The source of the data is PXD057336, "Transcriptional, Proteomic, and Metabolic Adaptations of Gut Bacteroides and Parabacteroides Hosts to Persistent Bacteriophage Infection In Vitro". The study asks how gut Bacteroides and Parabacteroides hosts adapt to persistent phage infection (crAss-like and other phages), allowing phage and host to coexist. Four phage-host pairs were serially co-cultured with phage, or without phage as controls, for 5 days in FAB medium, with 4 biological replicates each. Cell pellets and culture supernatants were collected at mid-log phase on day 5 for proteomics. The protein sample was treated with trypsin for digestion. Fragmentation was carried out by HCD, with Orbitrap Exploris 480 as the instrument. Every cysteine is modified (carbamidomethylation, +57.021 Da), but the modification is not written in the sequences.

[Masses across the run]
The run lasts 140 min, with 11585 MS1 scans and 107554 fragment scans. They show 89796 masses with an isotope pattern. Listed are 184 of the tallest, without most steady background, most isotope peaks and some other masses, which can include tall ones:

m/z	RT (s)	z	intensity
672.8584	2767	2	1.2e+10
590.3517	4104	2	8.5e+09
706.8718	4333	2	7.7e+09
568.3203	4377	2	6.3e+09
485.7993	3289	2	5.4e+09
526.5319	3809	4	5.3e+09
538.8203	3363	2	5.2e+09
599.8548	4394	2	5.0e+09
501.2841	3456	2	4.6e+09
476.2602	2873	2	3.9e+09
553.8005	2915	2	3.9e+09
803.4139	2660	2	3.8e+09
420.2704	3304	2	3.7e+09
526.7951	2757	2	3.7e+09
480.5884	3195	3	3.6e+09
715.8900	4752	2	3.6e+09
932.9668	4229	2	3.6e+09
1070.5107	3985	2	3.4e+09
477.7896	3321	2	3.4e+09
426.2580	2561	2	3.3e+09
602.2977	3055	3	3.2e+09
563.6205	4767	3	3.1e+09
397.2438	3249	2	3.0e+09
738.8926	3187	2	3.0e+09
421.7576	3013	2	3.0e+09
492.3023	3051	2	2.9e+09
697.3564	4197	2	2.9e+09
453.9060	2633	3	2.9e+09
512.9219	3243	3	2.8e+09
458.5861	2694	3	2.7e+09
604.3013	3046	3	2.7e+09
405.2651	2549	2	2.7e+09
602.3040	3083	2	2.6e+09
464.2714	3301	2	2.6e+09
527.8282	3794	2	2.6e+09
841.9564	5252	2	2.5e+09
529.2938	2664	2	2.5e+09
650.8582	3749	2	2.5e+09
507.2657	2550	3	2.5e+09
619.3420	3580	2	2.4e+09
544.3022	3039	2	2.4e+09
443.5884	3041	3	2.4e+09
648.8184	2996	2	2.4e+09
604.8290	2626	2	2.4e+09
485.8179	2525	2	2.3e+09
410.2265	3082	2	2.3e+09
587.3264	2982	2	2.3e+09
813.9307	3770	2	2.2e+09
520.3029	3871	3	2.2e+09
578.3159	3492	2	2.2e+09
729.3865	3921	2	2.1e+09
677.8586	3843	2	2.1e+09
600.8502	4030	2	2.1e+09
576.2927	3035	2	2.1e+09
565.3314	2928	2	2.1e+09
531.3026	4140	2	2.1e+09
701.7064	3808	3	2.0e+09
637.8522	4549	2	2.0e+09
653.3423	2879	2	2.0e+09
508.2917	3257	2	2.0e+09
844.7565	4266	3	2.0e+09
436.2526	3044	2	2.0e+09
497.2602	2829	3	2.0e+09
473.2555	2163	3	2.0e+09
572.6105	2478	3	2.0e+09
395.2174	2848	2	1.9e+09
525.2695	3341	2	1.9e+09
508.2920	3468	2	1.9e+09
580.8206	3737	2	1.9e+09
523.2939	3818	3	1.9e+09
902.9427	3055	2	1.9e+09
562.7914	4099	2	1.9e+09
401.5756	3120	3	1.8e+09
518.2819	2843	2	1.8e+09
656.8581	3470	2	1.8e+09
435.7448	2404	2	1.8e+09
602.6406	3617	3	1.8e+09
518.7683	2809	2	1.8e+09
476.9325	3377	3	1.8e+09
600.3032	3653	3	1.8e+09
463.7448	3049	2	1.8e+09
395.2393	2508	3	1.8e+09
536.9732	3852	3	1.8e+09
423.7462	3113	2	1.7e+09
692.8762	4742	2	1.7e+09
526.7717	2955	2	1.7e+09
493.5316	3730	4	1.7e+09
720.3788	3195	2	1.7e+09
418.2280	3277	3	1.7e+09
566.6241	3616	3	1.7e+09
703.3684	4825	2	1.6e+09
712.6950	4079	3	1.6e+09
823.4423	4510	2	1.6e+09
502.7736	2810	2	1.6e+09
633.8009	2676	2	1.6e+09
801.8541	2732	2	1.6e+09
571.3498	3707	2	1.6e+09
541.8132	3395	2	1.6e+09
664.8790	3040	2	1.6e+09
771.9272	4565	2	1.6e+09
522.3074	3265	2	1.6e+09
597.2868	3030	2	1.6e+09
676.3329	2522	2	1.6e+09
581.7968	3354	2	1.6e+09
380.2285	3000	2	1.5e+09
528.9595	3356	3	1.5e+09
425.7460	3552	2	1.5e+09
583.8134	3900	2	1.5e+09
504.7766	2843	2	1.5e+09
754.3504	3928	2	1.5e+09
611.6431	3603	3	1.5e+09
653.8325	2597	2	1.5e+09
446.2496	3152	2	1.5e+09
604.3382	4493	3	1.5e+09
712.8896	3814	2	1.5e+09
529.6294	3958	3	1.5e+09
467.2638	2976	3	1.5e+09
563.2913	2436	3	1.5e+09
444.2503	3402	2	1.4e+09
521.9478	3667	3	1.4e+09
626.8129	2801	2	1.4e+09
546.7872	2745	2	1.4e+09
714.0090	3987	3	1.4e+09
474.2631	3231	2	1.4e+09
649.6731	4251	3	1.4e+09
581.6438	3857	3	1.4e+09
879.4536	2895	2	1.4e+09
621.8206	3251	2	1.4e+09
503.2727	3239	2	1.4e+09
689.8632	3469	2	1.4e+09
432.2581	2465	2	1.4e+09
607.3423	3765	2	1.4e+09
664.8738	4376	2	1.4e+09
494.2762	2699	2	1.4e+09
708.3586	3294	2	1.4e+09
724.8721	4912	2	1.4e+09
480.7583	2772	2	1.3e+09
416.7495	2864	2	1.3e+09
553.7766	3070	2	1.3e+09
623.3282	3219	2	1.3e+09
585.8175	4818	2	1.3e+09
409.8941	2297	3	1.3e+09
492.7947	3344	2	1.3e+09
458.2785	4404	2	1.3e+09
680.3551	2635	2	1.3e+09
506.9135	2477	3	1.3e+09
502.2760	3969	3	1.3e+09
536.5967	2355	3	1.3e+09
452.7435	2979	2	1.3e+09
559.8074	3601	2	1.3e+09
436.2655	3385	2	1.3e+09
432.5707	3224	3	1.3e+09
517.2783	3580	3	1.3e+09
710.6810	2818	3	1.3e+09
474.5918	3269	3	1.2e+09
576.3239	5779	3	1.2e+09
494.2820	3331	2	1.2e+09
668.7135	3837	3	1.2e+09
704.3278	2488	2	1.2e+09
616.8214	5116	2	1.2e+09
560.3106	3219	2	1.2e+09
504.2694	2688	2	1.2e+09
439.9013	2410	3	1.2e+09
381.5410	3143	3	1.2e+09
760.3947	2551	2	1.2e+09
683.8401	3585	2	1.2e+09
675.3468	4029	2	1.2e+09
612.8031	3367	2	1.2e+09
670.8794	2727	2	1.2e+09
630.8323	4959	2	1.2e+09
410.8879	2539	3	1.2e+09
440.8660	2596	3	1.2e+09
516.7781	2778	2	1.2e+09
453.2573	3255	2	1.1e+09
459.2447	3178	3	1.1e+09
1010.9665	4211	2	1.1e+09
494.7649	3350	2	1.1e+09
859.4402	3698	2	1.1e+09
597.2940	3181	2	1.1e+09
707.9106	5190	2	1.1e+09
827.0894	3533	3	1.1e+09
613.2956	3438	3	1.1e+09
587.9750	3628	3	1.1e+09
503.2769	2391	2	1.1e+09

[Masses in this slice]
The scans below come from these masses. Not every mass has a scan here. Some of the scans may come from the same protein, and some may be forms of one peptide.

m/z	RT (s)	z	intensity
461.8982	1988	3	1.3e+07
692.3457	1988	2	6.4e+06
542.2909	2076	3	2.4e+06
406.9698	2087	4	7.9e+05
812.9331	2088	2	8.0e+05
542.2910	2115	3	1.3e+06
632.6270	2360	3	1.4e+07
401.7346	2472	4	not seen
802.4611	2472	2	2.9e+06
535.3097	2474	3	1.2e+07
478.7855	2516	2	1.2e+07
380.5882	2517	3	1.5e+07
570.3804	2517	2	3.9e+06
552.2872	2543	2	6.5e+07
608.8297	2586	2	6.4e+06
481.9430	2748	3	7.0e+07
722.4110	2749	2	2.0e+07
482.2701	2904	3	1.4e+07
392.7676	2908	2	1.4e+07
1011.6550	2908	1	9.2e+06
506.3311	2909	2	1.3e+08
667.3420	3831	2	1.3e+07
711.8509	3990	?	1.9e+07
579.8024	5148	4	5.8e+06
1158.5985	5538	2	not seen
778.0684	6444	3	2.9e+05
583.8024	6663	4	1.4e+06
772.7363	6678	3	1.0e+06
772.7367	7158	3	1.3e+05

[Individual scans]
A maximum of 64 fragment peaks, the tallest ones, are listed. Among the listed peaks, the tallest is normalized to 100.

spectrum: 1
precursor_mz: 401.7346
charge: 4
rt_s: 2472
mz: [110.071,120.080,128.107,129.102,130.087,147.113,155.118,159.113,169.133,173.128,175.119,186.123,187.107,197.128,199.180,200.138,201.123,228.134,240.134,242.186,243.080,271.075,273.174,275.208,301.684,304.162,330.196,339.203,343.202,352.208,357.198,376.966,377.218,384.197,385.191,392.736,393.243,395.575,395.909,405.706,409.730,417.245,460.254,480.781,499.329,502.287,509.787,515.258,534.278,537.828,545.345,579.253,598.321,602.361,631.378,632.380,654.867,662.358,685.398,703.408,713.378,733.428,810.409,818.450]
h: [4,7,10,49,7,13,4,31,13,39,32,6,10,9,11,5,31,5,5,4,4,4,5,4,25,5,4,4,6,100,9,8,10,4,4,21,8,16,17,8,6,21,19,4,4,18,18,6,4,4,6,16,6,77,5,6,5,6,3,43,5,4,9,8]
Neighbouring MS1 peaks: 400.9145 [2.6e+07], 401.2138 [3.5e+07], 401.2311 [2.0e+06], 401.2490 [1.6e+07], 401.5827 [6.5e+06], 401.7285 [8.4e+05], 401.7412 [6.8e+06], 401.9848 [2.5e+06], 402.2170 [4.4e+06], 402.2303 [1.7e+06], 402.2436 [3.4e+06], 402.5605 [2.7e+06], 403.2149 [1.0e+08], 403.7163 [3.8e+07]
Fragment annotation: 147.113 (y1 +K), 810.409 (y7), 405.706 (y7^2+), 534.278 (y10^2+ +GTV), 598.321 (y11^2+ +K), 654.867 (y12^2+ +L), 502.287 (y14^3+ +PV), 376.966 (y14^4+), 197.128 (b2 +VP), 129.102 (y1-H2O), 130.087 (y1-NH3), 200.138 (y2-H2O), 201.123 (y2-NH3), 169.133 (a2), 110.071 (Imm-H), 377.218 (y14^4+ M+1)
Possible sequences:
1) VPVLKGTVPHEQTAK [90%]
Protein: Small ribosomal subunit protein uS5 (rpsE, A0A3E4IQI7, Bacteroides intestinalis)

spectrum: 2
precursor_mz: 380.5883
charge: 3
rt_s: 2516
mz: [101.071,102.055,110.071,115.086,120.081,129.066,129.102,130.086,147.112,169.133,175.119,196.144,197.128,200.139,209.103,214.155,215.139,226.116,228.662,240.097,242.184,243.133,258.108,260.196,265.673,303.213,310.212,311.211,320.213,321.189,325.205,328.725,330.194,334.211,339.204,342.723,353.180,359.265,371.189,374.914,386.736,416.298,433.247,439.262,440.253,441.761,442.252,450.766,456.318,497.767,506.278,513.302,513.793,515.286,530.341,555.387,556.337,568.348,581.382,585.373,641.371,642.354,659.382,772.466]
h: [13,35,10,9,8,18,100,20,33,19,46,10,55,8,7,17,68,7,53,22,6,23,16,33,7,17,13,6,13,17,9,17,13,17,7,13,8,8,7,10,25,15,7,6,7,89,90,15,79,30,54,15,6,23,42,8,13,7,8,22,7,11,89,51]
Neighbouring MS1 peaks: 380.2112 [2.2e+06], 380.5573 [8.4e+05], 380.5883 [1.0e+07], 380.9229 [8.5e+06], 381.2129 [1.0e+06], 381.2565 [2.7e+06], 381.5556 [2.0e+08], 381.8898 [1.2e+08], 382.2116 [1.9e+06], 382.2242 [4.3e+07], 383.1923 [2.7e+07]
Fragment annotation: 147.112 (y1 +K), 260.196 (y2 +L), 359.265 (y3 +V), 456.318 (y4 +P), 228.662 (y4^2+), 555.387 (y5 +V), 585.373 (b5), 342.723 (b6^2+ +V), 129.102 (y1-H2O), 130.086 (y1-NH3), 226.116 (b2-NH3), 339.204 (b3-NH3), 439.262 (b4-H2O), 440.253 (b4-NH3), 568.348 (b5-NH3), 334.211 (b6-NH3^2+), 374.914 (p-NH3^3+), 310.212 (int(PVL))
Possible sequences:
1) KNLTKVPVLK [99%]
Protein: Small ribosomal subunit protein uS5 (rpsE, A0A3E4IQI7, Bacteroides intestinalis)
Likely co-fragmented peptide: LEQIENLKR, 3+, precursor 381.56. Ions: 175.119 (y1), 243.133 (b2), 303.213 (y2), 371.189 (b3), 416.298 (y3), 530.341 (y4), 659.382 (y5), 772.466 (y6)

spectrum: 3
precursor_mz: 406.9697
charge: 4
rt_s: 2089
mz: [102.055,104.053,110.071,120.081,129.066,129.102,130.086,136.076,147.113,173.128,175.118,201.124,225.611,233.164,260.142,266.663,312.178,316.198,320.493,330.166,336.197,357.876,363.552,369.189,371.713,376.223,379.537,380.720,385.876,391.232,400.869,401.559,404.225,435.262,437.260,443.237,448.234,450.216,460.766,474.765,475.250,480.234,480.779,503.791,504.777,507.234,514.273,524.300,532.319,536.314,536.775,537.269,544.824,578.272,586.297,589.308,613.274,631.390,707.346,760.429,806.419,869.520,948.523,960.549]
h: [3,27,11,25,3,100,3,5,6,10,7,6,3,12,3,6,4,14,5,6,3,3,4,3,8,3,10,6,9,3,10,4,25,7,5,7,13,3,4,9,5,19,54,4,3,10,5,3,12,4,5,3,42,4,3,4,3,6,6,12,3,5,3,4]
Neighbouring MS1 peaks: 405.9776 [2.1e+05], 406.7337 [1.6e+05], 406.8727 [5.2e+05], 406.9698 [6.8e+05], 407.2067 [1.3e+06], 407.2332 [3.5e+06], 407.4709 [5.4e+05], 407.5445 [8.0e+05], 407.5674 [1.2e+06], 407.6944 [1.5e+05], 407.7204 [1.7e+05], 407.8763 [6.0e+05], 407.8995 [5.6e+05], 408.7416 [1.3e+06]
Fragment annotation: 175.118 (y1 +R), 450.216 (y4 +GAM(ox)), 225.611 (y4^2+), 507.234 (y5 +G), 578.272 (y6 +A), 948.523 (b10), 474.765 (b10^2+), 524.300 (b11^2+ +V), 443.237 (y5-CH4SO), 514.273 (y6-CH4SO), 104.053 (Imm-M), 110.071 (Imm-H)
Possible sequences:
1) IKPASHGTGVVAGGAM(ox)R [60%]
2) none of these [40%]
Protein: Small ribosomal subunit protein uS5 (rpsE, A0A3E4IQI7, Bacteroides intestinalis), if the peptide is right

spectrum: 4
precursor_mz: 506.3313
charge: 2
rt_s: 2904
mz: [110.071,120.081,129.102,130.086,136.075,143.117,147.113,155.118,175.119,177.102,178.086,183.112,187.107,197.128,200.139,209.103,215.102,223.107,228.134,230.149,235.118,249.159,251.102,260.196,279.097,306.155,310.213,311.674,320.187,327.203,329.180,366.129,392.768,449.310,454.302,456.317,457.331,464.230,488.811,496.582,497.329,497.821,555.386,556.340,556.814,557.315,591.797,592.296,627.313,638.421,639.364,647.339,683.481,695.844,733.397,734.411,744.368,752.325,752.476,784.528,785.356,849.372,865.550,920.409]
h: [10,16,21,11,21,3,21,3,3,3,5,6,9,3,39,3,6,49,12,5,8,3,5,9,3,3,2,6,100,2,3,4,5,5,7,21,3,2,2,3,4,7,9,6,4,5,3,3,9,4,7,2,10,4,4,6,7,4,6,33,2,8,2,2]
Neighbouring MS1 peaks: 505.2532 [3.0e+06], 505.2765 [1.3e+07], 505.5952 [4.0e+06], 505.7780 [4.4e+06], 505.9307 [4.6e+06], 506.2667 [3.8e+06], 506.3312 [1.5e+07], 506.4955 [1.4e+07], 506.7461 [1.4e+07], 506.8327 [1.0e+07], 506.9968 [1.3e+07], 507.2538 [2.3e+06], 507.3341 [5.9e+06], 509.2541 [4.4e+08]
Against scan 2, this peptide measures about 128.10 Da lighter. The peaks in common include that scan's y1, y2, y4 and y5.
Fragment annotation: 147.113 (y1 +K), 260.196 (y2 +L), 456.317 (y4 +PV), 555.386 (y5 +V), 683.481 (y6 +K), 784.528 (y7 +T), 392.768 (y7^2+), 449.310 (y8^2+ +L), 228.134 (b2 +NL), 329.180 (b3 +T), 556.340 (b5 +KV), 327.203 (b6^2+ +P), 865.550 (b8 +VL), 129.102 (y1-H2O), 130.086 (y1-NH3), 200.139 (a2), 497.329 (p-H2O^2+), 497.821 (p-NH3^2+), 310.213 (int(PVL))
Possible sequences:
1) NLTKVPVLK [99%]
Protein: Small ribosomal subunit protein uS5 (rpsE, A0A3E4IQI7, Bacteroides intestinalis)

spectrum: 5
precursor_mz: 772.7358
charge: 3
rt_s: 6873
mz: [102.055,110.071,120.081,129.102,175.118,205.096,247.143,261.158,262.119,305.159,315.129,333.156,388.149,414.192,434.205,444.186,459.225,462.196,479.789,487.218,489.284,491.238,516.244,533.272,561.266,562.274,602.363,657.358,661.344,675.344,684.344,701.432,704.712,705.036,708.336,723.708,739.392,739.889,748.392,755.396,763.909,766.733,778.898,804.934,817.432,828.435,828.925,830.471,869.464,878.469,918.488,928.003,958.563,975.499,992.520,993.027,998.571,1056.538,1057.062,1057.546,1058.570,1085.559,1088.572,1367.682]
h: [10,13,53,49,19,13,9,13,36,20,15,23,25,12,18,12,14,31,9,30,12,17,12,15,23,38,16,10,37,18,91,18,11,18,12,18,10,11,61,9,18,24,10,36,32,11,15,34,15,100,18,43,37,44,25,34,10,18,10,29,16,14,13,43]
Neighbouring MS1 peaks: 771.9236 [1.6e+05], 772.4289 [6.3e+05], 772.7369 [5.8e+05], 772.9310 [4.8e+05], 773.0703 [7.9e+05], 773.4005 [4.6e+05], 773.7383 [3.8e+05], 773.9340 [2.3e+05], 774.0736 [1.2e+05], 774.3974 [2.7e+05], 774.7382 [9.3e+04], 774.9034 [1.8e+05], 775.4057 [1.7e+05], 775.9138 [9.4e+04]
Fragment annotation: 175.118 (y1 +R), 491.238 (y5), 562.274 (y6 +A), 661.344 (y7 +V), 817.432 (y9 +GV), 918.488 (y10 +T), 975.499 (y11 +G), 1367.682 (y15), 684.344 (y15^2+), 748.392 (y16^2+ +K), 804.934 (y17^2+ +I), 878.469 (y18^2+ +F), 928.003 (y19^2+ +V), 992.520 (y20^2+ +E), 723.708 (y23^3+ +GGA), 205.096 (b2 +FG), 262.119 (b3 +G), 333.156 (b4 +A), 462.196 (b5 +E), 561.266 (b6 +V), 708.336 (b7 +F), 778.898 (b16^2+), 828.435 (b17^2+ +V), 675.344 (y15-H2O^2+), 739.392 (y16-H2O^2+), 444.186 (b5-H2O), 305.159 (a4), 434.205 (a5), 533.272 (a6), 766.733 (p-H2O^3+), 247.143 (int(VF)), 261.158 (int(FI)), 315.129 (int(GGAE)), 102.055 (Imm-E), 110.071 (Imm-H), 120.081 (Imm-F), 739.889 (y16-H2O^2+ M+1), 993.027 (y20^2+ M+1)
Possible sequences:
1) FGGAEVFIKPASHGTGVVAGGAMR [99%]
Protein: Small ribosomal subunit protein uS5 (rpsE, A0A3E4IQI7, Bacteroides intestinalis)

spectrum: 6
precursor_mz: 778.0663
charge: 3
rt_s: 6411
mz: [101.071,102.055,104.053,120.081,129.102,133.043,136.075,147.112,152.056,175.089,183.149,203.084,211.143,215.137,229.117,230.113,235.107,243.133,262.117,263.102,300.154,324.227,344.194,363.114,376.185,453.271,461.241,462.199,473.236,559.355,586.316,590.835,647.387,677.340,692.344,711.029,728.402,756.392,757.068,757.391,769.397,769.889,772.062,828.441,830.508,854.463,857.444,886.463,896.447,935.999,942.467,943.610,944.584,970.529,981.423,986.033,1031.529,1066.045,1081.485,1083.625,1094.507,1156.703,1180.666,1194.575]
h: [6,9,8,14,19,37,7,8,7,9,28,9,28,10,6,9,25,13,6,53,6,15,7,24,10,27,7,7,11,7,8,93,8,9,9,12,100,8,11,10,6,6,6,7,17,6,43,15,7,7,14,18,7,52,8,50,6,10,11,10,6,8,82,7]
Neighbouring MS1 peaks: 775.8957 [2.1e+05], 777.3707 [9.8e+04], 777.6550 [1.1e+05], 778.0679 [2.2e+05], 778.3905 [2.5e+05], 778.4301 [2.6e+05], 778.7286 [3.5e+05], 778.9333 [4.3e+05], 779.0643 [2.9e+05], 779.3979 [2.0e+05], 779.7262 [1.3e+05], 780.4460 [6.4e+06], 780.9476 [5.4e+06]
Compared with scan 5, this peptide measures about 15.99 Da heavier. Shared peaks include that scan's b3, b5 and b17^2+. Shifted by that mass, divided by the ion's charge: that scan's y7 to 677.340, y15^2+ to 692.344, y16^2+ to 756.392, y18^2+ to 886.463, y19^2+ to 935.999.
Fragment annotation: 677.340 (y7), 692.344 (y15^2+), 756.392 (y16^2+ +K), 886.463 (y18^2+ +FI), 935.999 (y19^2+ +V), 262.117 (b3 +FGG), 462.199 (b5 +AE), 828.441 (b17^2+), 854.463 (y18-CH4SO^2+), 769.889 (b16-H2O^2+), 772.062 (p-H2O^3+), 102.055 (Imm-E), 104.053 (Imm-M), 120.081 (Imm-F)
Possible sequences:
1) FGGAEVFIKPASHGTGVVAGGAM(ox)R [90%]
Protein: Small ribosomal subunit protein uS5 (rpsE, A0A3E4IQI7, Bacteroides intestinalis)
Likely co-fragmented peptide: MACPDMTLEQNVLSALGQVKK, 3+, precursor 778.40. Ions: 147.112 (y1), 203.084 (b2), 363.114 (b3), 559.355 (y5), 830.508 (y8), 1156.703 (y11)

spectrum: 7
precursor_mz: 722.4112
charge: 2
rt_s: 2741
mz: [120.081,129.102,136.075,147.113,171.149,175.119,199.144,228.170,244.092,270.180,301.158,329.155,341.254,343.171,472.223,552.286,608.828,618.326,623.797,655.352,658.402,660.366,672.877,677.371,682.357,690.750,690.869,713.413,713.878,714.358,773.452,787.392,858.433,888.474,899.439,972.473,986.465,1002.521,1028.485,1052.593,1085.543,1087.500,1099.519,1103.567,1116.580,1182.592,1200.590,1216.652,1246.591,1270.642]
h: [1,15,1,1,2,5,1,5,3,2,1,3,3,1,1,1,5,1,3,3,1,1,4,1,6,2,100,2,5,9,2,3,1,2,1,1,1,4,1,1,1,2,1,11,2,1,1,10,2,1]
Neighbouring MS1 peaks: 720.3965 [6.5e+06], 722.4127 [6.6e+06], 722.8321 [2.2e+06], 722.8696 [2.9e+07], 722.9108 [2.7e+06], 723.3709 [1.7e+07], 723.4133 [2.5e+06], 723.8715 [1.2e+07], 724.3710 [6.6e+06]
Fragment annotation: 175.119 (y1 +R), 660.366 (y5), 773.452 (y6 +I), 888.474 (y7 +D), 1002.521 (y8 +N), 1103.567 (y9 +T), 552.286 (y9^2+), 1216.652 (y10 +I), 608.828 (y10^2+), 672.877 (y11^2+ +K), 228.170 (b2 +VK), 341.254 (b3 +I)
Possible sequences:
1) VKITNDIELKDR [99%]
Protein: Small ribosomal subunit protein uS5 (rpsE, A0A3E4IQI7, Bacteroides intestinalis)
Likely co-fragmented peptide: RGDM(ox)NSPVLVGGAR, 2+, precursor 722.87. Ions: 329.155 (b3), 986.465 (b9), 1085.543 (b10), 1116.580 (y11)

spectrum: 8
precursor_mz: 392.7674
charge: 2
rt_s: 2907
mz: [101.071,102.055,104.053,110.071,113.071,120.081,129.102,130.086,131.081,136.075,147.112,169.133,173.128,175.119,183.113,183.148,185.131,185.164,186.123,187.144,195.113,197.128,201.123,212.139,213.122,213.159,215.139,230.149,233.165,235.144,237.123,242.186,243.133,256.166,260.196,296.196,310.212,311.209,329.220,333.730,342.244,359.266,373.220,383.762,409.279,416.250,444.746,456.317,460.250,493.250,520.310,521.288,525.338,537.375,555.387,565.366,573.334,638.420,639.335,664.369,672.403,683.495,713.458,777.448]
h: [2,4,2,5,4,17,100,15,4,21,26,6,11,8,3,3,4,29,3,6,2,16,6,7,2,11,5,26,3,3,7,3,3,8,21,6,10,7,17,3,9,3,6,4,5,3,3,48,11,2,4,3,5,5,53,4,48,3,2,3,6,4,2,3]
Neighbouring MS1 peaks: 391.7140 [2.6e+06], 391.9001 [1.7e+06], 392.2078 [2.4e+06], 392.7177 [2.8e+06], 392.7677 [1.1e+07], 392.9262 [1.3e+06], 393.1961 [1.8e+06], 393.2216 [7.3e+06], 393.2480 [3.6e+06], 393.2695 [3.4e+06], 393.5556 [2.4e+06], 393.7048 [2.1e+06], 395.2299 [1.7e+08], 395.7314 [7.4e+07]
Relative to scan 4, this peptide measures about 227.13 Da lighter. The two peak together, so the shorter may have broken off the longer in the ion source. Shared peaks include scan 4's y1, y2, y4 and y5. Moved by the same mass: scan 4's b5 to 329.220 (b3 here), b8 to 638.420 (b6 here).
Fragment annotation: 147.112 (y1 +K), 260.196 (y2 +L), 359.266 (y3 +V), 456.317 (y4 +P), 555.387 (y5 +V), 342.244 (y6^2+ +K), 230.149 (b2 +TK), 329.220 (b3 +V), 525.338 (b5 +PV), 638.420 (b6 +L), 129.102 (y1-H2O), 130.086 (y1-NH3), 242.186 (y2-H2O), 333.730 (y6-NH3^2+), 212.139 (b2-H2O), 213.122 (b2-NH3), 311.209 (b3-H2O), 383.762 (p-H2O^2+), 296.196 (int(VPV)), 310.212 (int(PVL)), 409.279 (int(VPVL))
Possible sequences:
1) TKVPVLK [99%]
Protein: Small ribosomal subunit protein uS5 (rpsE, A0A3E4IQI7, Bacteroides intestinalis)

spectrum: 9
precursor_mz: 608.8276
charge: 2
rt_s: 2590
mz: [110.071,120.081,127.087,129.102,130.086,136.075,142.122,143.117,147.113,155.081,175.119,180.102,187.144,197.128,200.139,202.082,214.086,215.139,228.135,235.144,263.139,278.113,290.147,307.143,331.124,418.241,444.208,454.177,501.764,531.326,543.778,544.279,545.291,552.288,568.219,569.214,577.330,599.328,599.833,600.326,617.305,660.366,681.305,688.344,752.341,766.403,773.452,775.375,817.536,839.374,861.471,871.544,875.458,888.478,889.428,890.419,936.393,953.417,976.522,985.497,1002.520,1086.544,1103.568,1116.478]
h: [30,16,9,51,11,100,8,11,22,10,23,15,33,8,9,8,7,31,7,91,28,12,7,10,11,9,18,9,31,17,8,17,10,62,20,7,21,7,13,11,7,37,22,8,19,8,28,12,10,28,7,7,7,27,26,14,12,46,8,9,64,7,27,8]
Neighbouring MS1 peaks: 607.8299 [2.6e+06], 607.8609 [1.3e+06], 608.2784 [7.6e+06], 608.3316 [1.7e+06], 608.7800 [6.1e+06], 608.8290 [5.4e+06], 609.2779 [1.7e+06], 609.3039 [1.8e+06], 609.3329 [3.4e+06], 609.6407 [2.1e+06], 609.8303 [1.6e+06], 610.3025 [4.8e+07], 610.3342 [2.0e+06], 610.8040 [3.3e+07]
Compared with scan 7, the neutral mass is about 227.17 Da lighter. Shared peaks include scan 7's y1, y5, y6, y7, y8, y9 and y9^2+.
Fragment annotation: 175.119 (y1 +R), 290.147 (y2 +D), 418.241 (y3 +K), 531.326 (y4 +L), 660.366 (y5 +E), 773.452 (y6 +I), 888.478 (y7 +D), 1002.520 (y8 +N), 501.764 (y8^2+), 1103.568 (y9 +T), 552.288 (y9^2+), 215.139 (b2 +IT), 444.208 (b4 +ND), 985.497 (y8-NH3), 1086.544 (y9-NH3), 543.778 (y9-NH3^2+), 197.128 (b2-H2O), 187.144 (a2), 331.124 (int(TND))
Possible sequences:
1) ITNDIELKDR [99%]
Protein: Small ribosomal subunit protein uS5 (rpsE, A0A3E4IQI7, Bacteroides intestinalis)
Likely co-fragmented peptide: VYNSALNM(ox)CK, 2+, precursor 608.28. Ions: 147.113 (y1), 263.139 (b2), 307.143 (y2), 454.177 (y3), 568.219 (y4), 681.305 (y5), 752.341 (y6), 839.374 (y7), 953.417 (y8), 1116.478 (y9)

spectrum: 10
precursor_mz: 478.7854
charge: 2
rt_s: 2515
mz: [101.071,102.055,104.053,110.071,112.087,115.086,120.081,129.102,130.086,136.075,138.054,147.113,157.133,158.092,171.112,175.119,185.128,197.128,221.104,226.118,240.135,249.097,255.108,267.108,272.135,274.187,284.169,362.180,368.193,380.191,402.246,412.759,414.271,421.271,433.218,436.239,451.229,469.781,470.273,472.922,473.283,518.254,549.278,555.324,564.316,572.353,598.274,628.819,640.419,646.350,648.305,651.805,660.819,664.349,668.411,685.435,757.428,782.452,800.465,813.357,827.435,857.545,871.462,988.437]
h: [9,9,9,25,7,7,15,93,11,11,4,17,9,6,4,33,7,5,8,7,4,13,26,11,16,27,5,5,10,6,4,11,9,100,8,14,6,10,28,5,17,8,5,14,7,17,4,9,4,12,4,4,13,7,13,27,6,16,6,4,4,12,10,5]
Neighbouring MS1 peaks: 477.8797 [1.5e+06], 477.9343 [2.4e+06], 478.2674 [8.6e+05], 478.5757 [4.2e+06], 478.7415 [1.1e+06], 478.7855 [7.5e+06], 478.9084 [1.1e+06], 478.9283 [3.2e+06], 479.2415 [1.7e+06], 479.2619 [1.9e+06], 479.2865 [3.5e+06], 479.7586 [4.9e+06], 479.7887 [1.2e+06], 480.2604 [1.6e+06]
Fragment annotation: 175.119 (y1 +R), 402.246 (y3 +IN), 473.283 (y4 +A), 572.353 (y5 +V), 685.435 (y6 +L), 421.271 (y7^2+ +R), 272.135 (b2 +DR), 555.324 (b5 +LVA), 668.411 (b6 +I), 782.452 (b7 +N), 158.092 (y1-NH3), 412.759 (y7-NH3^2+), 255.108 (b2-NH3), 368.193 (b3-NH3), 469.781 (p-H2O^2+), 470.273 (p-NH3^2+), 157.133 (int(AI-CO)), 171.112 (int(VA)), 185.128 (int(AI)), 112.087 (Imm-R-NH3)
Possible sequences:
1) DRLVAINR [99%]
Protein: Small ribosomal subunit protein uS5 (rpsE, A0A3E4IQI7, Bacteroides intestinalis)

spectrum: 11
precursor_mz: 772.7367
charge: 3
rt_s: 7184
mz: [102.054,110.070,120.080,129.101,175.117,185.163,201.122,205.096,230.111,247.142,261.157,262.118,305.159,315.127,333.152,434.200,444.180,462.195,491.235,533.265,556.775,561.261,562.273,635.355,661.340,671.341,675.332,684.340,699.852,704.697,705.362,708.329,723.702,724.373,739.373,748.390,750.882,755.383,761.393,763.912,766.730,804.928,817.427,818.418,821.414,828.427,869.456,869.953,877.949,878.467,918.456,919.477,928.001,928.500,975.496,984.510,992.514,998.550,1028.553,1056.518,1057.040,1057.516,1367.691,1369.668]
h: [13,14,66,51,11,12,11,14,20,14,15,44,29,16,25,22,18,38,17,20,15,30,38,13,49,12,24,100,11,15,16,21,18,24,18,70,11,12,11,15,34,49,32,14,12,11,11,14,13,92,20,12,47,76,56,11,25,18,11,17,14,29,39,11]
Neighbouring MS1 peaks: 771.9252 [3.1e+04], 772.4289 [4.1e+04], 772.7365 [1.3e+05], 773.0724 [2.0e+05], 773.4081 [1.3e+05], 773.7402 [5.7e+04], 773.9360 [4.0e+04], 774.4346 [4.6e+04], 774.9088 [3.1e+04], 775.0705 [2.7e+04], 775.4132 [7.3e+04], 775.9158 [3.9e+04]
Same precursor as scan 5, but 5 min later. Shared peaks include that scan's y15, y15^2+, y16^2+, y17^2+, y18^2+, y19^2+, y20^2+ and y23^3+.
Fragment annotation: 175.117 (y1 +R), 491.235 (y5), 562.273 (y6 +A), 661.340 (y7 +V), 817.427 (y9 +GV), 975.496 (y11 +GT), 556.775 (y12^2+ +H), 1367.691 (y15 +PAS), 684.340 (y15^2+), 748.390 (y16^2+ +K), 804.928 (y17^2+ +I), 878.467 (y18^2+ +F), 928.001 (y19^2+ +V), 992.514 (y20^2+ +E), 704.697 (y22^3+ +GA), 723.702 (y23^3+ +G), 205.096 (b2 +FG), 262.118 (b3 +G), 333.152 (b4 +A), 462.195 (b5 +E), 561.261 (b6 +V), 708.329 (b7 +F), 821.414 (b8 +I), 671.341 (b13^2+), 699.852 (b14^2+ +G), 828.427 (b17^2+ +TGV), 877.949 (b18^2+ +V), 675.332 (y15-H2O^2+), 739.373 (y16-H2O^2+), 869.953 (y18-NH3^2+), 919.477 (y19-NH3^2+), 444.180 (b5-H2O), 1028.553 (b10-H2O), 869.456 (b18-NH3^2+), 305.159 (a4), 434.200 (a5), 533.265 (a6), 766.730 (p-H2O^3+), 247.142 (int(VF)), 261.157 (int(FI)), 315.127 (int(GGAE)), 102.054 (Imm-E), 110.070 (Imm-H), 120.080 (Imm-F), 928.500 (y19^2+ M+1)
Possible sequences:
1) FGGAEVFIKPASHGTGVVAGGAMR [99%]
Protein: Small ribosomal subunit protein uS5 (rpsE, A0A3E4IQI7, Bacteroides intestinalis)

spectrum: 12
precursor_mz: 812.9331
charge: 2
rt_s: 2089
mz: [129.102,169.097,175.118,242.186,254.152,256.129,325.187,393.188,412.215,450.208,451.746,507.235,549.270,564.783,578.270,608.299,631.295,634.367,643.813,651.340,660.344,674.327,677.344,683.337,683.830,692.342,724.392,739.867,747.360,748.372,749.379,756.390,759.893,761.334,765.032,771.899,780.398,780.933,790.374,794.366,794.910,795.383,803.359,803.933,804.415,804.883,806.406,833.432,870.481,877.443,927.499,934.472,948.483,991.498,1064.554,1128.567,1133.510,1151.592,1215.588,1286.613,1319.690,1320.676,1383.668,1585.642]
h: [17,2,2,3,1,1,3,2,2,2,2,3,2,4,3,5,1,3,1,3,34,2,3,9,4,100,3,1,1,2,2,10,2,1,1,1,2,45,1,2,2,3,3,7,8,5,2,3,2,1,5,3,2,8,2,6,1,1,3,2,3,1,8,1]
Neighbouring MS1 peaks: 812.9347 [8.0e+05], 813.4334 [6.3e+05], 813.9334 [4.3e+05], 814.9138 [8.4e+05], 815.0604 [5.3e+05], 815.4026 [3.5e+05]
Compared with scan 6, the neutral mass is about 707.33 Da lighter. Recurring here: scan 6's y7, y15^2+ and y16^2+.
Fragment annotation: 175.118 (y1 +R), 393.188 (y3 +AM(ox)), 450.208 (y4 +G), 507.235 (y5 +G), 578.270 (y6 +A), 677.344 (y7 +V), 833.432 (y9 +GV), 934.472 (y10 +T), 991.498 (y11 +G), 1128.567 (y12 +H), 564.783 (y12^2+), 1215.588 (y13 +S), 608.299 (y13^2+), 1286.613 (y14 +A), 643.813 (y14^2+), 1383.668 (y15 +P), 692.342 (y15^2+), 756.390 (y16^2+ +K), 242.186 (b2 +IK), 634.367 (b6), 870.481 (y10-CH4SO), 927.499 (y11-CH4SO), 1064.554 (y12-CH4SO), 1151.592 (y13-CH4SO), 660.344 (y15-CH4SO^2+), 683.337 (y15-H2O^2+), 683.830 (y15-NH3^2+), 724.392 (y16-CH4SO^2+), 780.933 (p-CH4SO^2+), 803.933 (p-H2O^2+), 804.415 (p-NH3^2+), 169.097 (int(PA)), 256.129 (int(PAS))
Possible sequences:
1) IKPASHGTGVVAGGAM(ox)R [99%]
Protein: Small ribosomal subunit protein uS5 (rpsE, A0A3E4IQI7, Bacteroides intestinalis)

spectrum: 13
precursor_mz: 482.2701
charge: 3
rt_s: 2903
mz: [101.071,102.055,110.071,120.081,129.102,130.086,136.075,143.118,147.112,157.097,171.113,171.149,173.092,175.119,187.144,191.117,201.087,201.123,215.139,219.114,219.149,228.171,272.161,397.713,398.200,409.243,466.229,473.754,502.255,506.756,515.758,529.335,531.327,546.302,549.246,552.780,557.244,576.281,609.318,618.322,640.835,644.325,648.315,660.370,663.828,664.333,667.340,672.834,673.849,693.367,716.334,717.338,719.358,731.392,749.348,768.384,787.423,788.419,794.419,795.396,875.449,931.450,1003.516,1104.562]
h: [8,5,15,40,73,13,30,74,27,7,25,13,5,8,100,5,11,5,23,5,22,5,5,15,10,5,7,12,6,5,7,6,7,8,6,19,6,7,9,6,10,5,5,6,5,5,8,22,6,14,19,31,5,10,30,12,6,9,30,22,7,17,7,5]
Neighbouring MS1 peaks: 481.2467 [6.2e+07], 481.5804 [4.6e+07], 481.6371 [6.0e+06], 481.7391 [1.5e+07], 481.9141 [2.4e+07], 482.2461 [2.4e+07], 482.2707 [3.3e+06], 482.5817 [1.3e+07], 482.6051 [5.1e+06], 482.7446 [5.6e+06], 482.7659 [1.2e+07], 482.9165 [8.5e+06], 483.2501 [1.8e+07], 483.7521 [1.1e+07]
Relative to scan 7, this peptide measures about 0.98 Da heavier. Recurring here: that scan's b2, y1 and y5. Moved by the same mass, divided by the ion's charge: scan 7's y8 to 1003.516, y9 to 1104.562, y9^2+ to 552.780, y10^2+ to 609.318.
Fragment annotation: 175.119 (y1 +R), 531.327 (y4 +LKD), 660.370 (y5 +E), 1003.516 (y8 +N(deam)DI), 502.255 (y8^2+), 1104.562 (y9 +T), 552.780 (y9^2+), 609.318 (y10^2+ +I), 228.171 (b2 +VK), 102.055 (Imm-E)
Possible sequences:
1) VKITN(deam)DIELKDR [70%]
2) none of these [30%]
Protein: Small ribosomal subunit protein uS5 (rpsE, A0A3E4IQI7, Bacteroides intestinalis), if the peptide is right

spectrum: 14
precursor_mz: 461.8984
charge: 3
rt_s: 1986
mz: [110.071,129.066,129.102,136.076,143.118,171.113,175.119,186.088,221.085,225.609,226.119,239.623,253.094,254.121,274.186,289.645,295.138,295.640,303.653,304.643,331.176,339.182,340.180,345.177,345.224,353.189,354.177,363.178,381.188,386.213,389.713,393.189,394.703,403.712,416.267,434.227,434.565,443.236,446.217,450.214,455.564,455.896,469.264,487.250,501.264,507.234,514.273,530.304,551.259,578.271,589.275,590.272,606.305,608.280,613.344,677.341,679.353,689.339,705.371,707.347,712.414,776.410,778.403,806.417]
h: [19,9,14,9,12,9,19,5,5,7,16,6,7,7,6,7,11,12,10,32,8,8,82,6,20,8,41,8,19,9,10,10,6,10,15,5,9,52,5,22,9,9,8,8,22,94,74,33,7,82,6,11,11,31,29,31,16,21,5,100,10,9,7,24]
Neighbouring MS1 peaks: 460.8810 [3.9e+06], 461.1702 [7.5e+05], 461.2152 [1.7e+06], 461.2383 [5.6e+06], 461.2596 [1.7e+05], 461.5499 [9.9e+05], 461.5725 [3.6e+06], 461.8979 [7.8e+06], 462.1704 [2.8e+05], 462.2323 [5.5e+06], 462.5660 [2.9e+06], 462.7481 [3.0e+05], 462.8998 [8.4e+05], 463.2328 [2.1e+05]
Relative to scan 12, the neutral mass is about 241.18 Da lighter. Shared peaks include scan 12's y1, y5, y6 and y7. Moved by the same mass: scan 12's b6 to 393.189 (b4 here).
Fragment annotation: 175.119 (y1 +R), 507.234 (y5), 254.121 (y5^2+), 578.271 (y6 +A), 677.341 (y7 +V), 776.410 (y8 +V), 393.189 (b4), 450.214 (b5 +G), 225.609 (b5^2+), 551.259 (b6 +T), 608.280 (b7 +G), 304.643 (b7^2+), 707.347 (b8 +V), 354.177 (b8^2+), 806.417 (b9 +V), 403.712 (b9^2+), 386.213 (y4-CH4SO), 443.236 (y5-CH4SO), 514.273 (y6-CH4SO), 613.344 (y7-CH4SO), 712.414 (y8-CH4SO), 590.272 (b7-H2O), 295.640 (b7-H2O^2+), 689.339 (b8-H2O), 394.703 (b9-H2O^2+), 487.250 (b12-H2O^2+), 679.353 (a8), 455.896 (p-H2O^3+), 129.066 (int(AG)), 143.118 (int(VA-CO)), 171.113 (int(VA)), 186.088 (int(AGG)), 110.071 (Imm-H)
Possible sequences:
1) PASHGTGVVAGGAM(ox)R [99%]
Protein: Small ribosomal subunit protein uS5 (rpsE, A0A3E4IQI7, Bacteroides intestinalis)

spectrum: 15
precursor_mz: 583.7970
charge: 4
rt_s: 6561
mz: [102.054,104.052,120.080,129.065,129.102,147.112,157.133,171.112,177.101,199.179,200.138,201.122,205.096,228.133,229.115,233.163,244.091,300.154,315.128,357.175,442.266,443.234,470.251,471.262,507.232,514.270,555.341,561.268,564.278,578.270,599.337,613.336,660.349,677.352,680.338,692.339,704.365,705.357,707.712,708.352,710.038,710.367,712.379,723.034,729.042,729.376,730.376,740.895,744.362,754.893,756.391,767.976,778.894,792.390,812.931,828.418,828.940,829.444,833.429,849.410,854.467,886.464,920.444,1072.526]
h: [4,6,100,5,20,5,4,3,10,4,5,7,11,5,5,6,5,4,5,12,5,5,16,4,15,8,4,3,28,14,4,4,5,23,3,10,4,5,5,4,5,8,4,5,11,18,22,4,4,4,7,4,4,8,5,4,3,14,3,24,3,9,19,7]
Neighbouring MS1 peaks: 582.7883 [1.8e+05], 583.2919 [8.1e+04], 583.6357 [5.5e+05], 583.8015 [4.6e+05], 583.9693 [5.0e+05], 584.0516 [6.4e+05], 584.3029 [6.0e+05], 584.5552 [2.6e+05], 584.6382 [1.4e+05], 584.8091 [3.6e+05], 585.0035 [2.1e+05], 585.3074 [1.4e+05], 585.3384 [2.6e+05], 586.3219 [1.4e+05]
The same neutral mass as scan 6, at another charge, but 2 min later. Shared peaks include scan 6's y15^2+, y16^2+ and y18^2+.
Fragment annotation: 507.232 (y5), 578.270 (y6 +A), 833.429 (y9 +GVV), 692.339 (y15^2+), 756.391 (y16^2+ +K), 812.931 (y17^2+ +I), 886.464 (y18^2+ +F), 710.038 (y22^3+), 729.042 (y23^3+ +G), 205.096 (b2 +FG), 561.268 (b6), 778.894 (b16^2+), 828.418 (b17^2+ +V), 443.234 (y5-CH4SO), 514.270 (y6-CH4SO), 613.336 (y7-CH4SO), 854.467 (y18-CH4SO^2+), 177.101 (a2), 129.065 (int(GA)), 171.112 (int(VA)), 201.122 (int(EV-CO)), 228.133 (int(VAG)), 229.115 (int(EV)), 300.154 (int(AEV)), 315.128 (int(GGAE)), 357.175 (int(GAEV)), 102.054 (Imm-E), 104.052 (Imm-M), 120.080 (Imm-F), 710.367 (y22^3+ M+1), 729.376 (y23^3+ M+1)
Possible sequences:
1) FGGAEVFIKPASHGTGVVAGGAM(ox)R [90%]
Protein: Small ribosomal subunit protein uS5 (rpsE, A0A3E4IQI7, Bacteroides intestinalis)
Likely co-fragmented peptide: IKVEEMVAGDIGCTVK, 3+, precursor 583.63. Ions: 147.112 (y1), 564.278 (y5), 599.337 (b5), 730.376 (b6), 792.390 (y7), 829.444 (b7), 849.410 (y8), 920.444 (y9), 1072.526 (b10)

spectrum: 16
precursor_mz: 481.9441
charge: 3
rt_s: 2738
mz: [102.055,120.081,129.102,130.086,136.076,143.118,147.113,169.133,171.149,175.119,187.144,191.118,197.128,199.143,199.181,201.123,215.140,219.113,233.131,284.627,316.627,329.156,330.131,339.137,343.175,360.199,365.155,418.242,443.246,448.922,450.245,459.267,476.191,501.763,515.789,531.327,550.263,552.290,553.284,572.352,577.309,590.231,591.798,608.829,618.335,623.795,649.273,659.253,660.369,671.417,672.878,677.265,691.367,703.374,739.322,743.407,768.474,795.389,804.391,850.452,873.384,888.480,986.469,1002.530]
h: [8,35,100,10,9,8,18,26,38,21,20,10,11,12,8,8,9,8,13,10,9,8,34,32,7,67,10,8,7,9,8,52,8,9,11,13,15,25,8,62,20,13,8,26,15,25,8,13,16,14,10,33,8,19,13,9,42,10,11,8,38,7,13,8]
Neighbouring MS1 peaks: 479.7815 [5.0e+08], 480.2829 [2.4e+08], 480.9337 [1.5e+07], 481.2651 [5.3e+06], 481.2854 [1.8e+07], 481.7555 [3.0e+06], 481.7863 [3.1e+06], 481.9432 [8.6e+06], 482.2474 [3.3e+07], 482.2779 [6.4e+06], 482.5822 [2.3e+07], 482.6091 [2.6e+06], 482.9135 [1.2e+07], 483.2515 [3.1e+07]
Same neutral mass as scan 7, in a different charge state and at about the same time. Shared peaks include scan 7's y1, y5, y7, y8, y9^2+, y10^2+ and y11^2+.
Fragment annotation: 175.119 (y1 +R), 418.242 (y3 +KD), 531.327 (y4 +L), 660.369 (y5 +E), 888.480 (y7 +DI), 1002.530 (y8 +N), 501.763 (y8^2+), 552.290 (y9^2+ +T), 608.829 (y10^2+ +I), 672.878 (y11^2+ +K), 448.922 (y11^3+), 102.055 (Imm-E)
Possible sequences:
1) VKITNDIELKDR [90%]
Protein: Small ribosomal subunit protein uS5 (rpsE, A0A3E4IQI7, Bacteroides intestinalis)
Likely co-fragmented peptide: RGDM(ox)NSPVLVGGAR, 3+, precursor 482.25. Ions: 329.156 (b3), 360.199 (y4), 459.267 (y5), 476.191 (b4), 572.352 (y6), 671.417 (y7), 677.265 (b6), 768.474 (y8), 986.469 (b9)

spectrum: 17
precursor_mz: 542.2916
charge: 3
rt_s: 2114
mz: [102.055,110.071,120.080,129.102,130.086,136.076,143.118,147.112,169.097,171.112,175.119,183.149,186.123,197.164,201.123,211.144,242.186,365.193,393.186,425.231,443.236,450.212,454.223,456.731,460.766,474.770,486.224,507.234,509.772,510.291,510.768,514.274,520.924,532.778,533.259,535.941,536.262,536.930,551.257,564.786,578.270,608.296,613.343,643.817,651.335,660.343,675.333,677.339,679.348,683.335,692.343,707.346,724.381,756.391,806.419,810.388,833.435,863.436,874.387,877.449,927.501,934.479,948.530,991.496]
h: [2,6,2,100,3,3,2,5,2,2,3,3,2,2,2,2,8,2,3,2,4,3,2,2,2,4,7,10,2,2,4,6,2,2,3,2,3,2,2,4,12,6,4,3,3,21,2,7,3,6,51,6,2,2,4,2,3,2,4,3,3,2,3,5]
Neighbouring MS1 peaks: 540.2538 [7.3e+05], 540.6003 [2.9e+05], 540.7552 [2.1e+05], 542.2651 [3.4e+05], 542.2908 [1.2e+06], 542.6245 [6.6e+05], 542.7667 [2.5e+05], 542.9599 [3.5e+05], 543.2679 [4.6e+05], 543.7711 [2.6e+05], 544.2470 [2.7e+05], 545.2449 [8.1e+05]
Same neutral mass as scan 12, at another charge and at about the same time. The peaks in common include scan 12's y9, y10, y11, y12^2+, y13^2+, y14^2+, y15^2+ and y16^2+.
Fragment annotation: 175.119 (y1 +R), 393.186 (y3 +AM(ox)), 450.212 (y4 +G), 507.234 (y5 +G), 578.270 (y6 +A), 677.339 (y7 +V), 833.435 (y9 +GV), 934.479 (y10 +T), 991.496 (y11 +G), 564.786 (y12^2+ +H), 608.296 (y13^2+ +S), 643.817 (y14^2+ +A), 692.343 (y15^2+ +P), 756.391 (y16^2+ +K), 242.186 (b2 +IK), 425.231 (b9^2+), 948.530 (b10 +V), 474.770 (b10^2+), 443.236 (y5-CH4SO), 514.274 (y6-CH4SO), 613.343 (y7-CH4SO), 927.501 (y11-CH4SO), 660.343 (y15-CH4SO^2+), 683.335 (y15-H2O^2+), 551.257 (int(PASHGT)), 110.071 (Imm-H)
Possible sequences:
1) IKPASHGTGVVAGGAM(ox)R [99%]
Protein: Small ribosomal subunit protein uS5 (rpsE, A0A3E4IQI7, Bacteroides intestinalis)

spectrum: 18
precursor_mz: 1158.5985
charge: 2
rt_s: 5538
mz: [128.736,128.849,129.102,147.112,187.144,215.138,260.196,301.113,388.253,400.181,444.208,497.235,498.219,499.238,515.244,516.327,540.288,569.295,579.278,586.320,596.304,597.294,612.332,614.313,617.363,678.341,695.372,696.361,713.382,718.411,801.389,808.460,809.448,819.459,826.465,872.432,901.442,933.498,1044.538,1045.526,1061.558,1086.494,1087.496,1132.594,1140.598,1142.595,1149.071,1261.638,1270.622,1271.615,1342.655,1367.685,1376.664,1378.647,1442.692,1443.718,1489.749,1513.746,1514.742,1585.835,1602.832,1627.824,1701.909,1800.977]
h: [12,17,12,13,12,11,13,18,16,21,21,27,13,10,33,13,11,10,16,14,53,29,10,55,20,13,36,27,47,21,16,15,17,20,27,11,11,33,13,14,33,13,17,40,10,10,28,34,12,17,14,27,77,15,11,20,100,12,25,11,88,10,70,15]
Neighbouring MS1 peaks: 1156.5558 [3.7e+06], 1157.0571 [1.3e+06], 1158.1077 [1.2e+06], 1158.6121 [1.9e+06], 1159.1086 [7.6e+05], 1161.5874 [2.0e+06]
Fragment annotation: 1270.622 (y14), 1367.685 (y15 +P), 901.442 (y10-NH3), 933.498 (b20-NH3^2+), 1271.615 (y14 M+1)
Possible sequences:
1) FGGAEVFIKPASHGTGVVAGGAMR [60%]
2) none of these [40%]
Protein: Small ribosomal subunit protein uS5 (rpsE, A0A3E4IQI7, Bacteroides intestinalis), if the peptide is right

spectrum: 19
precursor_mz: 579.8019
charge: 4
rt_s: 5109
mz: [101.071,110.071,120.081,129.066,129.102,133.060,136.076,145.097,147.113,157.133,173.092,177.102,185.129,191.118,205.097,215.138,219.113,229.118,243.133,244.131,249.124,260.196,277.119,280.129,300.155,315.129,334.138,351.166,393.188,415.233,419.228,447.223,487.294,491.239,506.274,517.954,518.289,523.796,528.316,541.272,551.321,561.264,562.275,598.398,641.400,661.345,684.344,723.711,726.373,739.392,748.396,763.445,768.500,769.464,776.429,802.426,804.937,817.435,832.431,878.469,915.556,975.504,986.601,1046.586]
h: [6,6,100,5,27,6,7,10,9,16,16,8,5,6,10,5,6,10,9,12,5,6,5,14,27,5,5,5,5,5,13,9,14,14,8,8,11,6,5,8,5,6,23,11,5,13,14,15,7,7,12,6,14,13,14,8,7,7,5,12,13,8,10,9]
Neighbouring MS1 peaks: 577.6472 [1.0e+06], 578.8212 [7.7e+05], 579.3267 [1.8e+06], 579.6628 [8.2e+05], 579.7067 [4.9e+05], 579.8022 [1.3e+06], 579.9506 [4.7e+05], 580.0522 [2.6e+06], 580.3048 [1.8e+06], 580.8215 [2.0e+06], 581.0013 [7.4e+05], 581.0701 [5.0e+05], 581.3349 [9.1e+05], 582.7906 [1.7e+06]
The same neutral mass as scan 5, at another charge, but 29 min earlier. The peaks in common include that scan's y7, y9, y11, y15^2+, y16^2+, y17^2+, y18^2+ and y23^3+.
Fragment annotation: 491.239 (y5), 562.275 (y6 +A), 661.345 (y7 +V), 817.435 (y9 +GV), 975.504 (y11 +GT), 684.344 (y15^2+), 748.396 (y16^2+ +K), 804.937 (y17^2+ +I), 878.469 (y18^2+ +F), 723.711 (y23^3+), 205.097 (b2 +FG), 561.264 (b6), 739.392 (y16-H2O^2+), 177.102 (a2), 300.155 (int(AEV)), 315.129 (int(GGAE)), 393.188 (int(PASH)), 447.223 (int(AEVF)), 110.071 (Imm-H), 120.081 (Imm-F)
Possible sequences:
1) FGGAEVFIKPASHGTGVVAGGAMR [99%]
Protein: Small ribosomal subunit protein uS5 (rpsE, A0A3E4IQI7, Bacteroides intestinalis)

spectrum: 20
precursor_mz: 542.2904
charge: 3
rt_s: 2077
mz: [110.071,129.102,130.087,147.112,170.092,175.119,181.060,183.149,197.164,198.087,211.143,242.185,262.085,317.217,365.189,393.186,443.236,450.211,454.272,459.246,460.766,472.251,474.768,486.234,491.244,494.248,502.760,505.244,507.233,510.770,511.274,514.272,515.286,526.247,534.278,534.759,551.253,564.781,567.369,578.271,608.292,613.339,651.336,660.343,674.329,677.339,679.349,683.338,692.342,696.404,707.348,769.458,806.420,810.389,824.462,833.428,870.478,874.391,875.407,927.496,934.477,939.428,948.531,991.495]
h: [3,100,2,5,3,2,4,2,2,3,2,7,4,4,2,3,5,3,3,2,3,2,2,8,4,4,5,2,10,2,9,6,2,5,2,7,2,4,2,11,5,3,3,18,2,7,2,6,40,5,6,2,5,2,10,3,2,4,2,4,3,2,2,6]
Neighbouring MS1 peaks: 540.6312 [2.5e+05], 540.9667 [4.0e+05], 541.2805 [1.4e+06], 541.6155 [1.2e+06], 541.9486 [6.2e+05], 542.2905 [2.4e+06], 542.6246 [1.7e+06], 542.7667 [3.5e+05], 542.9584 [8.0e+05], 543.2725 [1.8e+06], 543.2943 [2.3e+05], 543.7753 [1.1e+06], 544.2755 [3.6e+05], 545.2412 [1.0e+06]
Same neutral mass as scan 12, at another charge and at about the same time. Shared peaks include that scan's y6, y7, y9, y10, y11, y12^2+, y13^2+ and y15^2+.
Fragment annotation: 175.119 (y1 +R), 393.186 (y3 +AM(ox)), 450.211 (y4 +G), 507.233 (y5 +G), 578.271 (y6 +A), 677.339 (y7 +V), 833.428 (y9 +GV), 934.477 (y10 +T), 991.495 (y11 +G), 564.781 (y12^2+ +H), 608.292 (y13^2+ +S), 692.342 (y15^2+ +PA), 242.185 (b2 +IK), 948.531 (b10), 474.768 (b10^2+), 443.236 (y5-CH4SO), 514.272 (y6-CH4SO), 613.339 (y7-CH4SO), 870.478 (y10-CH4SO), 927.496 (y11-CH4SO), 660.343 (y15-CH4SO^2+), 683.338 (y15-H2O^2+), 551.253 (int(PASHGT)), 110.071 (Imm-H)
Possible sequences:
1) IKPASHGTGVVAGGAM(ox)R [99%]
Protein: Small ribosomal subunit protein uS5 (rpsE, A0A3E4IQI7, Bacteroides intestinalis)

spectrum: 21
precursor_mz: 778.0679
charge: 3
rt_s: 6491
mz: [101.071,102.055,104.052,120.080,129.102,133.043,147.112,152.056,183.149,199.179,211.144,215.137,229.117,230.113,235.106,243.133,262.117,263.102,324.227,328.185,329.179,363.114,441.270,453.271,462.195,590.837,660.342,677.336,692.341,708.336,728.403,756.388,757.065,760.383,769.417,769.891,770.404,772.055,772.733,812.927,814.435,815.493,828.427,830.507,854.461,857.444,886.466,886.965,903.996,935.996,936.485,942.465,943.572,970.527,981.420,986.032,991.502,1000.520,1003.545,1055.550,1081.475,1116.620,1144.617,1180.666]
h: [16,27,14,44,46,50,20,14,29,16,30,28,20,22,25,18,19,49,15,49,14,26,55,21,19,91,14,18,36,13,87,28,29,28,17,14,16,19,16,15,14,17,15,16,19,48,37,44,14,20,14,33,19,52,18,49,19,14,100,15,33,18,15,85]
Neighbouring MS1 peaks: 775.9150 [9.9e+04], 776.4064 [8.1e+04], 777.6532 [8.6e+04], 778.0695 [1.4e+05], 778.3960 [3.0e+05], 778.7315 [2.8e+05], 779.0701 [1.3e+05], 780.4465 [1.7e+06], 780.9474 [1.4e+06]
Same precursor as scan 6. The peaks in common include that scan's b3, b5, b17^2+, y7, y15^2+, y16^2+, y18^2+ and y19^2+.
Fragment annotation: 677.336 (y7), 991.502 (y11), 692.341 (y15^2+), 756.388 (y16^2+ +K), 812.927 (y17^2+ +I), 886.466 (y18^2+ +F), 935.996 (y19^2+ +V), 1000.520 (y20^2+ +E), 262.117 (b3 +FGG), 462.195 (b5 +AE), 708.336 (b7 +VF), 828.427 (b17^2+), 660.342 (y15-CH4SO^2+), 854.461 (y18-CH4SO^2+), 903.996 (y19-CH4SO^2+), 1055.550 (y22-H2O^2+), 769.891 (b16-H2O^2+), 772.055 (p-H2O^3+), 102.055 (Imm-E), 104.052 (Imm-M), 120.080 (Imm-F), 886.965 (y18^2+ M+1)
Possible sequences:
1) FGGAEVFIKPASHGTGVVAGGAM(ox)R [90%]
Protein: Small ribosomal subunit protein uS5 (rpsE, A0A3E4IQI7, Bacteroides intestinalis)

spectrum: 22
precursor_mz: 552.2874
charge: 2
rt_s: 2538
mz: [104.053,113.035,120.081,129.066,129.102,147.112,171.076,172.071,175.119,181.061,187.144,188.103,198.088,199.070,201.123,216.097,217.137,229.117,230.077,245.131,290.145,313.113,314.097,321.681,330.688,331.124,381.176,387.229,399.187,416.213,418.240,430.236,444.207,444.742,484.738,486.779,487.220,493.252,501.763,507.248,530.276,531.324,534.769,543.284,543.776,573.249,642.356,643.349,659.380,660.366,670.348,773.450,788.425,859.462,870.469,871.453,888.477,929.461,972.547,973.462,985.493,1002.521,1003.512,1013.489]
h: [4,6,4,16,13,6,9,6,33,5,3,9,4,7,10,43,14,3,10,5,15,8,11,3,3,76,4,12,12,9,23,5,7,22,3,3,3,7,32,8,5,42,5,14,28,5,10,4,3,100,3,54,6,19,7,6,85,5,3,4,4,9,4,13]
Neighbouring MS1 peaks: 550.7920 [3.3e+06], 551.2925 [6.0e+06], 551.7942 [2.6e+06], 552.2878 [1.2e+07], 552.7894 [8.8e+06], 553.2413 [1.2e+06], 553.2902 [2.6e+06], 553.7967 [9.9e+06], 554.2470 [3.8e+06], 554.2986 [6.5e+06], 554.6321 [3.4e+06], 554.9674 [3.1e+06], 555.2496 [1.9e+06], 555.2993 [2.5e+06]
Compared with scan 9, this peptide measures about 113.08 Da lighter. The peaks in common include scan 9's y2, y3, y4, y5, y6, y7, y8 and y8^2+. Moved by the same mass: scan 9's b4 to 331.124 (b3 here).
Fragment annotation: 175.119 (y1 +R), 290.145 (y2 +D), 418.240 (y3 +K), 531.324 (y4 +L), 660.366 (y5 +E), 330.688 (y5^2+), 773.450 (y6 +I), 387.229 (y6^2+), 888.477 (y7 +D), 444.742 (y7^2+), 1002.521 (y8 +N), 501.763 (y8^2+), 216.097 (b2 +TN), 331.124 (b3 +D), 444.207 (b4 +I), 573.249 (b5 +E), 929.461 (b8 +LKD), 642.356 (y5-H2O), 321.681 (y5-H2O^2+), 870.469 (y7-H2O), 871.453 (y7-NH3), 985.493 (y8-NH3), 493.252 (y8-NH3^2+), 198.088 (b2-H2O), 199.070 (b2-NH3), 313.113 (b3-H2O), 314.097 (b3-NH3), 188.103 (a2), 416.213 (a4), 543.284 (p-H2O^2+), 543.776 (p-NH3^2+), 201.123 (int(DI-CO)), 229.117 (int(DI)), 230.077 (int(ND))
Possible sequences:
1) TNDIELKDR [95%]
Protein: Small ribosomal subunit protein uS5 (rpsE, A0A3E4IQI7, Bacteroides intestinalis)

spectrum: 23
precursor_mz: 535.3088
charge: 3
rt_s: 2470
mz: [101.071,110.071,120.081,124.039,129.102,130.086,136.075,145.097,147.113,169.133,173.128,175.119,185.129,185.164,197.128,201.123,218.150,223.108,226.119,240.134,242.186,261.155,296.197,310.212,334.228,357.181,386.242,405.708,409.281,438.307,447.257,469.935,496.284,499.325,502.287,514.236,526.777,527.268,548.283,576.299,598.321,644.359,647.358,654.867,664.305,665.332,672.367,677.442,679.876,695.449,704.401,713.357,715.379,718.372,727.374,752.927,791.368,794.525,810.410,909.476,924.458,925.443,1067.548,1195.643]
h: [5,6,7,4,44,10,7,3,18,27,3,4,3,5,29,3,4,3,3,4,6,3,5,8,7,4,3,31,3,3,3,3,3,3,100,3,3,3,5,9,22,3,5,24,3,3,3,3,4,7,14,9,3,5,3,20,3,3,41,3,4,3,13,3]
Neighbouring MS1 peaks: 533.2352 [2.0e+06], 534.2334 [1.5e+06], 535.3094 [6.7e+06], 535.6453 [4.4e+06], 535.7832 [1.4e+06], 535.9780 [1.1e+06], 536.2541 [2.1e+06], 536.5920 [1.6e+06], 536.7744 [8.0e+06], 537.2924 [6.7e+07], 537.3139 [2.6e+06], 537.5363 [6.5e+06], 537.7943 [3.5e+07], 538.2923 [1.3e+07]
The same neutral mass as scan 1, at another charge and at about the same time. Recurring here: that scan's b2, y1, y7, y7^2+, y11^2+, y12^2+ and y14^3+.
Fragment annotation: 147.113 (y1 +K), 218.150 (y2 +A), 447.257 (y4 +QT), 576.299 (y5 +E), 713.357 (y6 +H), 357.181 (y6^2+), 810.410 (y7 +P), 405.708 (y7^2+), 909.476 (y8 +V), 1067.548 (y10 +GT), 1195.643 (y11 +K), 598.321 (y11^2+), 654.867 (y12^2+ +L), 704.401 (y13^2+ +V), 469.935 (y13^3+), 752.927 (y14^2+ +P), 502.287 (y14^3+), 197.128 (b2 +VP), 296.197 (b3 +V), 409.281 (b4 +L), 695.449 (b7 +KGT), 129.102 (y1-H2O), 130.086 (y1-NH3), 201.123 (y2-NH3), 169.133 (a2), 242.186 (int(LK)), 310.212 (int(PVL)), 386.242 (int(KGTV)), 438.307 (int(PVLK)), 664.305 (int(PHEQTA)), 101.071 (Imm-Q), 110.071 (Imm-H)
Possible sequences:
1) VPVLKGTVPHEQTAK [99%]
Protein: Small ribosomal subunit protein uS5 (rpsE, A0A3E4IQI7, Bacteroides intestinalis)

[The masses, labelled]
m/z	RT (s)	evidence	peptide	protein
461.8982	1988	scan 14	PASHGTGVVAGGAM(ox)R	rpsE
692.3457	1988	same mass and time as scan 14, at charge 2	PASHGTGVVAGGAM(ox)R	rpsE
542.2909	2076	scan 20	IKPASHGTGVVAGGAM(ox)R	rpsE
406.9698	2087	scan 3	IKPASHGTGVVAGGAM(ox)R (uncertain)	rpsE, if the peptide is right
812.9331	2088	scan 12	IKPASHGTGVVAGGAM(ox)R	rpsE
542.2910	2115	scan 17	IKPASHGTGVVAGGAM(ox)R	rpsE
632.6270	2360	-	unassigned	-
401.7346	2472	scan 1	VPVLKGTVPHEQTAK	rpsE
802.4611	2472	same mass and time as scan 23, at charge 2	VPVLKGTVPHEQTAK	rpsE
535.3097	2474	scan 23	VPVLKGTVPHEQTAK	rpsE
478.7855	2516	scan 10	DRLVAINR	rpsE
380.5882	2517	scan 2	KNLTKVPVLK	rpsE
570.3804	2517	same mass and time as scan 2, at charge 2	KNLTKVPVLK	rpsE
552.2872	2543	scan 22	TNDIELKDR	rpsE
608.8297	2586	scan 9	ITNDIELKDR	rpsE
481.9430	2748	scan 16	VKITNDIELKDR	rpsE
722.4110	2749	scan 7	VKITNDIELKDR	rpsE
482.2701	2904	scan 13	VKITN(deam)DIELKDR (uncertain)	rpsE, if the peptide is right
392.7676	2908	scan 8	TKVPVLK	rpsE
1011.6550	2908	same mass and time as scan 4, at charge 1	NLTKVPVLK	rpsE
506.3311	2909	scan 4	NLTKVPVLK	rpsE
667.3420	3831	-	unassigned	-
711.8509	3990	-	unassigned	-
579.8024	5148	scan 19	FGGAEVFIKPASHGTGVVAGGAMR	rpsE
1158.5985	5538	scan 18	FGGAEVFIKPASHGTGVVAGGAMR (uncertain)	rpsE, if the peptide is right
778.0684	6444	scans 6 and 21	FGGAEVFIKPASHGTGVVAGGAM(ox)R	rpsE
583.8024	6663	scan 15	FGGAEVFIKPASHGTGVVAGGAM(ox)R	rpsE
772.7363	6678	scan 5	FGGAEVFIKPASHGTGVVAGGAMR	rpsE
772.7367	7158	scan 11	FGGAEVFIKPASHGTGVVAGGAMR	rpsE

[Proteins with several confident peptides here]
- Scans 1, 2, 4, 5, 6, 7, 8, 9, 10, 11, 12, 14, 15, 16, 17, 19, 20, 21, 22 and 23: 11 peptides of Small ribosomal subunit protein uS5 (rpsE, A0A3E4IQI7, Bacteroides intestinalis). These scans cover residues 8-25 and 74-117 of its 172 residues. Scans 3, 13 and 18 may belong here too.